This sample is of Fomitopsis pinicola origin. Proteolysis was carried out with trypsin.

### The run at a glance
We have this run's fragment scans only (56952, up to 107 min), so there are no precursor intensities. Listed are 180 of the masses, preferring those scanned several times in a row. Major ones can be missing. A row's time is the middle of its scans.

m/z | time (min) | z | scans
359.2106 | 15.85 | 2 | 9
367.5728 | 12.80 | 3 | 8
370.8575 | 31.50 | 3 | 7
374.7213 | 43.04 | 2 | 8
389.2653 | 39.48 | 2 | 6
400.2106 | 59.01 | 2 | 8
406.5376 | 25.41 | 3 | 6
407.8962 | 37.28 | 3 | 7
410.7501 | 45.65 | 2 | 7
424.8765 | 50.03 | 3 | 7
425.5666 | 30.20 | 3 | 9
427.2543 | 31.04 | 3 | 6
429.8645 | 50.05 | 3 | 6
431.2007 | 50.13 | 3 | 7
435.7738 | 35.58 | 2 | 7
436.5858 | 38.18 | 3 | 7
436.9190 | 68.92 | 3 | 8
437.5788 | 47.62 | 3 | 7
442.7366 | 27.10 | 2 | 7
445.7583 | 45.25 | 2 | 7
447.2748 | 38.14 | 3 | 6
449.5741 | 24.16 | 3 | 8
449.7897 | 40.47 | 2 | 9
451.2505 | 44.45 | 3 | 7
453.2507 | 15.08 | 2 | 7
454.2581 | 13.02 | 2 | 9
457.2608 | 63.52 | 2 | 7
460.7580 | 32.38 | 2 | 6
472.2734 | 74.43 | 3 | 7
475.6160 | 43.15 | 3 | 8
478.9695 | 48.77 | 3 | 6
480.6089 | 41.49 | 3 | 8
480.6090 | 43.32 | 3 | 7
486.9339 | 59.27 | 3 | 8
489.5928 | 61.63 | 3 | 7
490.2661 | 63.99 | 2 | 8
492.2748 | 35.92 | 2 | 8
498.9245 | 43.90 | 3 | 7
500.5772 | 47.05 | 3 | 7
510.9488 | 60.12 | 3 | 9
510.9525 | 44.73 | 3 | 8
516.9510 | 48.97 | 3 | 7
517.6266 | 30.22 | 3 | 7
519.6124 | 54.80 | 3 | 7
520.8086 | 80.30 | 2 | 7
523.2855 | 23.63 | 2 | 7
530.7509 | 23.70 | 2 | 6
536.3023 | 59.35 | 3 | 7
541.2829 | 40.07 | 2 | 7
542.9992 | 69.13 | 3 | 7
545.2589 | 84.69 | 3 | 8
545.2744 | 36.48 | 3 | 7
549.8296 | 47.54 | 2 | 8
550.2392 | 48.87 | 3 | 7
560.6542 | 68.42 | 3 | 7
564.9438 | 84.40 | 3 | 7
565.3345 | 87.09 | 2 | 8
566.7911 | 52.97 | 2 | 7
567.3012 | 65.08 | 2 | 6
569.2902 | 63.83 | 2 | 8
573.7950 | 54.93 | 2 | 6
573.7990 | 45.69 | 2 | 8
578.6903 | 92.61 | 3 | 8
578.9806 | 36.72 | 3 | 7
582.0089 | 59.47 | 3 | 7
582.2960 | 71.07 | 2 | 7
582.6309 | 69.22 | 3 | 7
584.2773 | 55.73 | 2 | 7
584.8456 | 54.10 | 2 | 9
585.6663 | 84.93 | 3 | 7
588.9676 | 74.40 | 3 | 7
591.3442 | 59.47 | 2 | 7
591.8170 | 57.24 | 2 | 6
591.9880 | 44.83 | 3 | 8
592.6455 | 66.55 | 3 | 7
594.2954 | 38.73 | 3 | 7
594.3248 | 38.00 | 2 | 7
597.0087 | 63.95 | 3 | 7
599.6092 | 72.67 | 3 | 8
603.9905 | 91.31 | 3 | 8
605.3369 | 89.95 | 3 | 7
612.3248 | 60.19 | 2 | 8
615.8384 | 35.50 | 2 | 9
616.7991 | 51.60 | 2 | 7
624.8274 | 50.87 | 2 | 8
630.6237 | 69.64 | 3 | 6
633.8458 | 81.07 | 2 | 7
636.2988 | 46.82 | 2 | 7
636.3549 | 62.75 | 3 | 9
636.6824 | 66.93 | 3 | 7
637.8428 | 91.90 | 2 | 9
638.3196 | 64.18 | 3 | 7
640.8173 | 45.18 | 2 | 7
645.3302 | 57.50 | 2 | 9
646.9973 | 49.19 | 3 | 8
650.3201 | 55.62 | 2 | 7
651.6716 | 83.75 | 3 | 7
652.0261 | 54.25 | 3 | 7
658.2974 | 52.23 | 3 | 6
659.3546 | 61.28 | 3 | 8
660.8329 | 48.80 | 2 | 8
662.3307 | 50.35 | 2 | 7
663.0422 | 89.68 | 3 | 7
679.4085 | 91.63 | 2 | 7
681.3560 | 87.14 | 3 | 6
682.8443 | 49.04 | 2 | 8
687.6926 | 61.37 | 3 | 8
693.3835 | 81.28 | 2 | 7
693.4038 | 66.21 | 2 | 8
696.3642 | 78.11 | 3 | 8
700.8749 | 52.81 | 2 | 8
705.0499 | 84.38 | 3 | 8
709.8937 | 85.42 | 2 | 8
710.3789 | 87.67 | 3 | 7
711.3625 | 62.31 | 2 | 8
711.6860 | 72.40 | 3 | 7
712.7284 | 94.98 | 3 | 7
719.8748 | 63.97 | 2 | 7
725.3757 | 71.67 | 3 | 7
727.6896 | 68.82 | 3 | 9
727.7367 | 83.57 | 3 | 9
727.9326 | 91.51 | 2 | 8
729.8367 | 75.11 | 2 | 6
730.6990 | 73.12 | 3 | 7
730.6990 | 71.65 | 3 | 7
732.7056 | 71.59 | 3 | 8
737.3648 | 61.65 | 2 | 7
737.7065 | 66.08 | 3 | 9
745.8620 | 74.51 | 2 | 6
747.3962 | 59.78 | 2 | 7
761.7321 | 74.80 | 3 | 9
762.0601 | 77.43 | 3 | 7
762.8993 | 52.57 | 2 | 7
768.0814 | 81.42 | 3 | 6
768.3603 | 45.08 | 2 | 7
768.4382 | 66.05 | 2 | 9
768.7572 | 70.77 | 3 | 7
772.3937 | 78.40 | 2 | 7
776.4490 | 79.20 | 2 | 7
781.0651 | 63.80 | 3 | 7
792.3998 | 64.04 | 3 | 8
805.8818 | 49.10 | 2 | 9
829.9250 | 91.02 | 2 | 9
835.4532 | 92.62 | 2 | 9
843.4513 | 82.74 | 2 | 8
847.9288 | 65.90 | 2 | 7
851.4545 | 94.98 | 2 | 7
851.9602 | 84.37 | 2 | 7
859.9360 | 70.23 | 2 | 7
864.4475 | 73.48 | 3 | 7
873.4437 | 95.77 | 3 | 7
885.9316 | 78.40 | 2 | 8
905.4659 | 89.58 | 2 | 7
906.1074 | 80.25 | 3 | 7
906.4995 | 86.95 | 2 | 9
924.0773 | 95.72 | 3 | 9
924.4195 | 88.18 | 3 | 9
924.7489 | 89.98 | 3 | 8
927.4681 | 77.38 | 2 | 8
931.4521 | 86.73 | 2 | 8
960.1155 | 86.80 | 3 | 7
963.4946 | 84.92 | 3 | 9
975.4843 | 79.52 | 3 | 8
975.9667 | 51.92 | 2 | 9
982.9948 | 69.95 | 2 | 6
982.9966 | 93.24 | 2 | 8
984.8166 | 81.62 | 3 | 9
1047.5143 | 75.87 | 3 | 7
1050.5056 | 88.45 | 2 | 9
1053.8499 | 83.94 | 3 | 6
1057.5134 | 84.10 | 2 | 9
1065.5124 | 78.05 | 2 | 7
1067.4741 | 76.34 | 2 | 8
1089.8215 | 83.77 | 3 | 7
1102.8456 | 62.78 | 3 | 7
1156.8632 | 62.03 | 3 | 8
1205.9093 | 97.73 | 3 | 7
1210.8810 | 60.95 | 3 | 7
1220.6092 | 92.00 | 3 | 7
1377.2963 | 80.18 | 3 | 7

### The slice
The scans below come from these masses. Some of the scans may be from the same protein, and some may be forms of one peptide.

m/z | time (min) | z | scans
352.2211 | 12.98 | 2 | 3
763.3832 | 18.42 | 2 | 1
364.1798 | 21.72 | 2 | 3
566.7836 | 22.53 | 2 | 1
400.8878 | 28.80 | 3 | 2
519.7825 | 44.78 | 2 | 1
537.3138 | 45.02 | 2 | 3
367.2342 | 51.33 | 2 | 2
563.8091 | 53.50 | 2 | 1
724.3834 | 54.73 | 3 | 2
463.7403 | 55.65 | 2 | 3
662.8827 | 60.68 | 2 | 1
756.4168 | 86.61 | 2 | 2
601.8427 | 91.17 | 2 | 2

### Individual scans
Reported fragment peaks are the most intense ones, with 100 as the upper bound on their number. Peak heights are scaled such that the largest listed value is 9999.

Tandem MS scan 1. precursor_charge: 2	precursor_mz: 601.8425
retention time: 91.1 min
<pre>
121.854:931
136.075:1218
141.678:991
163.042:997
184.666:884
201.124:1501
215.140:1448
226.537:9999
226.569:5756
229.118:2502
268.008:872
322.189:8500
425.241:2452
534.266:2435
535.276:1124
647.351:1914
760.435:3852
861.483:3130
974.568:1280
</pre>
Peak labels: y(2) at 322.189, y(4) at 534.266, y(5) at 647.351, y(6) at 760.435, y(7) at 861.483, y(8) at 974.568, b(2) at 229.118, b(4)-H2O at 425.241, a(2) at 201.124, internal-LT at 215.140
Possible peptides:
#1 IDLTIIPDFR (0.99)
From: RNA helicase (DAEQUDRAFT_767855, A0A165N7X3, Daedalea quercina)

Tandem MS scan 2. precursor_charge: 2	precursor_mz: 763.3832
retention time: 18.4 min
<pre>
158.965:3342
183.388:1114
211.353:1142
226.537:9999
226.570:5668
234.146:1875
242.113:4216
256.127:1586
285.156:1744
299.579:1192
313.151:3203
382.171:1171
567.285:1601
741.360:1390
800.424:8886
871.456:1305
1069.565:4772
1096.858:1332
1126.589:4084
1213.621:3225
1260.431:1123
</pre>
Peak labels: y(2) at 234.146, y(9) at 800.424, y(10) at 871.456, y(12) at 1069.565, y(13) at 1126.589, y(14) at 1213.621, b(3) at 242.113, b(4) at 313.151, b(5)-H2O at 382.171, a(4) at 285.156, internal-PAS at 256.127
Possible peptides:
#1 SGPASGPTAPANAAAASK (0.90)
From: PCI domain-containing protein (FOMPIDRAFT_1025401, S8DZ00, Fomitopsis schrenkii)

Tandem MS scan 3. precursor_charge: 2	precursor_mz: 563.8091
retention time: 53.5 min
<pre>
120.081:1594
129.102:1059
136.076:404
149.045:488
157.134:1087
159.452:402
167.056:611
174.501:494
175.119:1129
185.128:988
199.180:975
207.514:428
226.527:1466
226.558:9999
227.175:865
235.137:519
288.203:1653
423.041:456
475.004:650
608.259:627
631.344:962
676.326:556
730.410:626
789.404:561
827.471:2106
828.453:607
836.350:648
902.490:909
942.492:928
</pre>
Peak labels: y(1) at 175.119, y(2) at 288.203, y(5) at 631.344, y(6) at 730.410, y(7) at 827.471, y(8) at 942.492, b(2) at 185.128, a(2) at 157.134
Possible peptides:
#1 LADPVEVDIR (0.99)
From: Nuclear pore complex protein NUP96 C-terminal domain-containing protein (FOMPIDRAFT_1118865, S8EC92, Fomitopsis schrenkii)

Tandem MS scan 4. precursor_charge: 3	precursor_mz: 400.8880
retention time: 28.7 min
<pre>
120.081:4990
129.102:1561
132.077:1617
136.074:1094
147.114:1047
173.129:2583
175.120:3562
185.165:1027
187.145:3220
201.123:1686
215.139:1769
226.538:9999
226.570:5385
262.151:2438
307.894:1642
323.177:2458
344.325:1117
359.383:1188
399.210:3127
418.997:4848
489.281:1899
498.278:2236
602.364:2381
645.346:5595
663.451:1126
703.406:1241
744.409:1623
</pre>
Peak labels: y(1) at 175.120, y(2) at 262.151, y(3) at 399.210, y(4) at 498.278, y(5) at 645.346, y(5)^2 at 323.177, y(6) at 744.409, Imm-F at 120.081
Possible peptides:
#1 NQTLVFVHSR (0.99)
From: RNA helicase (DAEQUDRAFT_767855, A0A165N7X3, Daedalea quercina)

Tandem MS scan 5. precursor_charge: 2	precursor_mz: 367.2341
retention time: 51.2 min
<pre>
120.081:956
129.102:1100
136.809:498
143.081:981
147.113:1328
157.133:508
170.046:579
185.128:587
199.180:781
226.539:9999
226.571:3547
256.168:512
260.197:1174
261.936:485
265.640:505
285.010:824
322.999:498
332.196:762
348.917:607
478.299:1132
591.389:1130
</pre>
Peak labels: y(1) at 147.113, y(2) at 260.197, y(4) at 478.299, y(5) at 591.389, b(2) at 143.081, b(3) at 256.168, y(1)-H2O at 129.102, internal-LAF at 332.196, Imm-F at 120.081
Possible peptides:
#1 AALAFLK (0.55)
From: PCI domain-containing protein (FOMPIDRAFT_1025401, S8DZ00, Fomitopsis schrenkii), if the peptide is right

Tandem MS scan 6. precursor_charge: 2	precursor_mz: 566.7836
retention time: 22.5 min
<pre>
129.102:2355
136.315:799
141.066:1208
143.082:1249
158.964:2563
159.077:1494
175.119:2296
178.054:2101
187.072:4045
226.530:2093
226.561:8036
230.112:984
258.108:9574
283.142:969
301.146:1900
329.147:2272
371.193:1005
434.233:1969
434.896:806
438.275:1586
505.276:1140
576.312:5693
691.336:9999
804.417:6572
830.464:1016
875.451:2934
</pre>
Peak labels: y(1) at 175.119, y(4) at 434.233, y(5) at 505.276, y(6) at 576.312, y(7) at 691.336, y(8) at 804.417, y(9) at 875.451, b(2) at 187.072, b(3) at 258.108, b(4) at 329.147, a(2) at 159.077, a(3) at 230.112, internal-AA at 143.082, internal-DAAL at 371.193
Possible peptides:
#1 ADAALDAASTAR (0.99)
From: PCI domain-containing protein (FOMPIDRAFT_1025401, S8DZ00, Fomitopsis schrenkii)

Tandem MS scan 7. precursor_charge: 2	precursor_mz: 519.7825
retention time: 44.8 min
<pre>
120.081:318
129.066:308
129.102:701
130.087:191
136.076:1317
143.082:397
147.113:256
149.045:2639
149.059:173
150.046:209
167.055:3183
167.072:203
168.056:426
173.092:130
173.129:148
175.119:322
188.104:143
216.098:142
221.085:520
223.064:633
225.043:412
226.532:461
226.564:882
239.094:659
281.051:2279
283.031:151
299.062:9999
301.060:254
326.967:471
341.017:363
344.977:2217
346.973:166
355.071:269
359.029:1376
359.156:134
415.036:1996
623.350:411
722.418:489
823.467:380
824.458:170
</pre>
Peak labels: y(1) at 175.119, y(5) at 623.350, y(6) at 722.418, y(7) at 823.467, b(2) at 216.098, a(2) at 188.104, Imm-F at 120.081
Possible peptides:
#1 NTTVSTFLR (0.90)
From: AAA+ ATPase domain-containing protein (FOMPIDRAFT_100694, S8EE53, Fomitopsis schrenkii)

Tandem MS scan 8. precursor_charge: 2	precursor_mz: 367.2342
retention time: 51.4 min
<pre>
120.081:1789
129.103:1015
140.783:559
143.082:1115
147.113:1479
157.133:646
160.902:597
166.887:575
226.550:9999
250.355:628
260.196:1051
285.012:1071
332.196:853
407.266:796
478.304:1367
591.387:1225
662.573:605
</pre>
Peak labels: y(1) at 147.113, y(2) at 260.196, y(3) at 407.266, y(4) at 478.304, y(5) at 591.387, b(2) at 143.082, y(1)-H2O at 129.103, internal-LAF at 332.196, Imm-F at 120.081
Possible peptides:
#1 AALAFLK (0.95)
From: PCI domain-containing protein (FOMPIDRAFT_1025401, S8DZ00, Fomitopsis schrenkii)

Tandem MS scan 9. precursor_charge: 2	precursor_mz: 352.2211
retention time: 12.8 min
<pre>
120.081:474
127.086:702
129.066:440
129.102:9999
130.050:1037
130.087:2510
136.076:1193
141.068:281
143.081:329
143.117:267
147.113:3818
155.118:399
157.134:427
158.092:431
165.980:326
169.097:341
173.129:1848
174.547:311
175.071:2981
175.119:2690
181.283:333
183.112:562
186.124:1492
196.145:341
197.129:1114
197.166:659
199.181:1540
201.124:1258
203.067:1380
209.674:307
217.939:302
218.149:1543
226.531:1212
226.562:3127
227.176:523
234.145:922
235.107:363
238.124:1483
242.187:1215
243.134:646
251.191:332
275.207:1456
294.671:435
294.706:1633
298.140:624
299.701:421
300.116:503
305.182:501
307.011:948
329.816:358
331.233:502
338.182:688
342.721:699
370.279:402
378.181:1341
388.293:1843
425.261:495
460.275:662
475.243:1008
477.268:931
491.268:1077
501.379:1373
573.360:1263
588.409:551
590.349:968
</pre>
Peak labels: y(1) at 147.113, y(2) at 234.145, y(3) at 305.182, y(5) at 477.268, y(6) at 590.349, b(2) at 227.176, y(1)-H2O at 129.102, y(1)-NH3 at 130.087, a(2) at 199.181
Possible peptides:
#1 ILATASK (0.55)
#2 IIATASK (0.10)
From: ATPase dynein-related AAA domain-containing protein (FOMPIDRAFT_1119374, S8FKT2, Fomitopsis schrenkii), if the peptide is right

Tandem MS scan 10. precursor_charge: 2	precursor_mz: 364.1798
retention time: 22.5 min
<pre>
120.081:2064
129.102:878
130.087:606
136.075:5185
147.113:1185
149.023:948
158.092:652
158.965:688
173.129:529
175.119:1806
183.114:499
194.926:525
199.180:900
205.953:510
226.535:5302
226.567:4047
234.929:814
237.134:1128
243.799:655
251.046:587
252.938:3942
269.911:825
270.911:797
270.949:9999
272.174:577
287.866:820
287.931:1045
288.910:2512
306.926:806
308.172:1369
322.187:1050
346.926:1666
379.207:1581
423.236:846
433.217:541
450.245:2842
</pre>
Peak labels: y(1) at 175.119, y(2) at 322.187, y(3) at 379.207, y(4) at 450.245, y(1)-NH3 at 158.092, y(4)-NH3 at 433.217, Imm-F at 120.081, Imm-Y at 136.075
Possible peptides:
#1 GGYAGFR (0.75)
From: NADH:ubiquinone oxidoreductase intermediate-associated protein 30 domain-containing protein (FOMPIDRAFT_1128024, S8F7R2, Fomitopsis schrenkii), if the peptide is right

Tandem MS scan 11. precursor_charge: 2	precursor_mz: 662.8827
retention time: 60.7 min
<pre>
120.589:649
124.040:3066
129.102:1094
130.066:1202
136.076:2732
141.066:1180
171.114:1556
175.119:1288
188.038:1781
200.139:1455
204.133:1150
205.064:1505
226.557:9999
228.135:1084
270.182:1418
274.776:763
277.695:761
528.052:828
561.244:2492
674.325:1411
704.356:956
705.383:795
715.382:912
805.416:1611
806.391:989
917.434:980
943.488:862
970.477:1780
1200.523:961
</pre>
Peak labels: y(2) at 204.133, y(8) at 715.382, b(2) at 171.114, b(3) at 270.182, y(1)-H2O at 129.102
Possible peptides:
#1 GLVLNLNGPSGVGK (0.90)
From: AAA+ ATPase domain-containing protein (FOMPIDRAFT_100694, S8EE53, Fomitopsis schrenkii)

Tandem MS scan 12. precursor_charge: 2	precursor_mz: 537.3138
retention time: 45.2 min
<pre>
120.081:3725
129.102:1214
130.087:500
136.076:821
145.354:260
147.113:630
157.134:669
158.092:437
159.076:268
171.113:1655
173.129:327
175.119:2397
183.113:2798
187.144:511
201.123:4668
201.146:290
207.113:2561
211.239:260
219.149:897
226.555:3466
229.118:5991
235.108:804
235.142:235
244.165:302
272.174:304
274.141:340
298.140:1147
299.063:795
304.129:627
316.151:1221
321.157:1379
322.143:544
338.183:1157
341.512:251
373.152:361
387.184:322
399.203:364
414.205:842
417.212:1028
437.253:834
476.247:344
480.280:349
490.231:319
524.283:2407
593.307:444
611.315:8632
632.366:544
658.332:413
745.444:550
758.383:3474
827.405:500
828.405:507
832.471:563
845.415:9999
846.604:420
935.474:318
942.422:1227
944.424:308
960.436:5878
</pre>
Peak labels: y(1) at 147.113, y(6) at 632.366, y(7) at 745.444, y(8)^2 at 437.253, b(2) at 201.123, y(1)-H2O at 129.102, y(1)-NH3 at 130.087, b(2)-H2O at 183.113, a(2) at 173.129
Possible peptides:
#1 LSQLSPTLSK (0.35)
#2 LSQLSSTLPK (0.25)
From: Alpha-N-acetylglucosaminidase (FOMPIDRAFT_147114, S8DN00, Fomitopsis schrenkii), if the peptide is right
Likely interfering peptide: LDSFSSVYR (2+), giving y(1) at 175.119, b(2) at 229.118, b(3) at 316.151, y(2) at 338.183, y(4) at 524.283, y(5) at 611.315, y(6) at 758.383, y(7) at 845.415, y(8) at 960.436

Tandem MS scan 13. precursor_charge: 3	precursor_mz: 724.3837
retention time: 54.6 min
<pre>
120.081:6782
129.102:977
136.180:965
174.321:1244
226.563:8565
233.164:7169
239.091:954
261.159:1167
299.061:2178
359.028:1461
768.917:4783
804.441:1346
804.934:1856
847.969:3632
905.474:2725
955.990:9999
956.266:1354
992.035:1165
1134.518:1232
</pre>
Peak labels: nothing assigned
Possible peptides: no peptide assigned

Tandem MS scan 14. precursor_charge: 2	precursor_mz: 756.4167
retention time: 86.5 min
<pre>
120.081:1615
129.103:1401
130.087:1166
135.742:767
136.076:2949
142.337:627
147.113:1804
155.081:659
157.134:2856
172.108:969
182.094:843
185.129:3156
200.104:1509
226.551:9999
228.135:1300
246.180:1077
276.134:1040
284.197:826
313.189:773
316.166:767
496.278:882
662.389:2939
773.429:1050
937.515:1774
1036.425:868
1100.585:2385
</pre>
Peak labels: y(1) at 147.113, y(6) at 662.389, y(8) at 937.515, y(9) at 1100.585, b(2) at 185.129, b(3) at 284.197, y(1)-H2O at 129.103, y(1)-NH3 at 130.087, a(2) at 157.134, internal-VQ at 228.135, internal-FQ at 276.134, internal-PFA at 316.166, Imm-F at 120.081, Imm-Y at 136.076
Possible peptides:
#1 ALVQYFQPFASIK (0.99)
From: PCI domain-containing protein (FOMPIDRAFT_1025401, S8DZ00, Fomitopsis schrenkii)

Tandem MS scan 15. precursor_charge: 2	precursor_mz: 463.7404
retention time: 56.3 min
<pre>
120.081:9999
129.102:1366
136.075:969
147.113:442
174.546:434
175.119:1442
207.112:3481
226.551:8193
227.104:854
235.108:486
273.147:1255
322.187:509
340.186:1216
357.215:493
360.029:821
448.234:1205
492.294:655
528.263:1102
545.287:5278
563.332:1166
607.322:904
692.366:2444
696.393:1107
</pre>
Peak labels: y(1) at 175.119, y(2) at 322.187, y(4) at 492.294, y(5) at 563.332, y(6) at 692.366, b(2) at 235.108, a(2) at 207.112, Imm-F at 120.081
Possible peptides:
#1 SFEAGLFR (0.99)
From: Nuclear pore complex protein NUP96 C-terminal domain-containing protein (FOMPIDRAFT_1118865, S8EC92, Fomitopsis schrenkii)
Likely interfering peptide: KVEPELFPC[+57.0215]LR (3+), giving b(3) at 357.215, y(3) at 448.234, y(4) at 545.287, b(6) at 696.393

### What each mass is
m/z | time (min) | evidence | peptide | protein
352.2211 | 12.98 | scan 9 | ILATASK (uncertain) | ATPase dynein-related AAA domain-containing protein (S8FKT2), if the peptide is right
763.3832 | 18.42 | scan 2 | SGPASGPTAPANAAAASK | PCI domain-containing protein (S8DZ00)
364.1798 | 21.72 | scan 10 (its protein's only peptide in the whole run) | GGYAGFR (uncertain) | NADH:ubiquinone oxidoreductase intermediate-associated protein 30 domain-containing protein (S8F7R2), if the peptide is right (rests on one peptide)
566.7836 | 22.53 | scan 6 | ADAALDAASTAR | PCI domain-containing protein (S8DZ00)
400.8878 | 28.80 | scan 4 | NQTLVFVHSR | RNA helicase (A0A165N7X3)
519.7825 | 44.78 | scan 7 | NTTVSTFLR | AAA+ ATPase domain-containing protein (S8EE53)
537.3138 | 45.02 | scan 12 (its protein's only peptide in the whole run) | LSQLSPTLSK (only a guess) | Alpha-N-acetylglucosaminidase (S8DN00), if the peptide is right (rests on one peptide)
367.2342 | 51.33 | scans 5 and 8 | AALAFLK | PCI domain-containing protein (S8DZ00)
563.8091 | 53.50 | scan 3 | LADPVEVDIR | Nuclear pore complex protein NUP96 C-terminal domain-containing protein (S8EC92)
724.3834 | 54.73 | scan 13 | unknown | -
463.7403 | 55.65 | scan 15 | SFEAGLFR | Nuclear pore complex protein NUP96 C-terminal domain-containing protein (S8EC92)
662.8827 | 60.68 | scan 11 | GLVLNLNGPSGVGK | AAA+ ATPase domain-containing protein (S8EE53)
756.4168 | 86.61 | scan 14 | ALVQYFQPFASIK | PCI domain-containing protein (S8DZ00)
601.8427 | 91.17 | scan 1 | IDLTIIPDFR | RNA helicase (A0A165N7X3)

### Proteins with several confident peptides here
- Scans 1 and 4: 2 peptides of RNA helicase (DAEQUDRAFT_767855, A0A165N7X3, Daedalea quercina). These scans cover residues 732-741 and 1213-1222 of its 2162 residues.
- Scans 2, 6, 8 and 14: 4 peptides of PCI domain-containing protein (FOMPIDRAFT_1025401, S8DZ00, Fomitopsis schrenkii). These scans cover residues 133-162, 193-199 and 303-315 of its 417 residues. Scan 5 may belong here too.
- Scans 3 and 15: 2 peptides of Nuclear pore complex protein NUP96 C-terminal domain-containing protein (FOMPIDRAFT_1118865, S8EC92, Fomitopsis schrenkii). These scans cover residues 308-315 and 328-337 of its 879 residues.
- Scans 7 and 11: 2 peptides of AAA+ ATPase domain-containing protein (FOMPIDRAFT_100694, S8EE53, Fomitopsis schrenkii). These scans cover residues 487-500 and 568-576 of its 697 residues.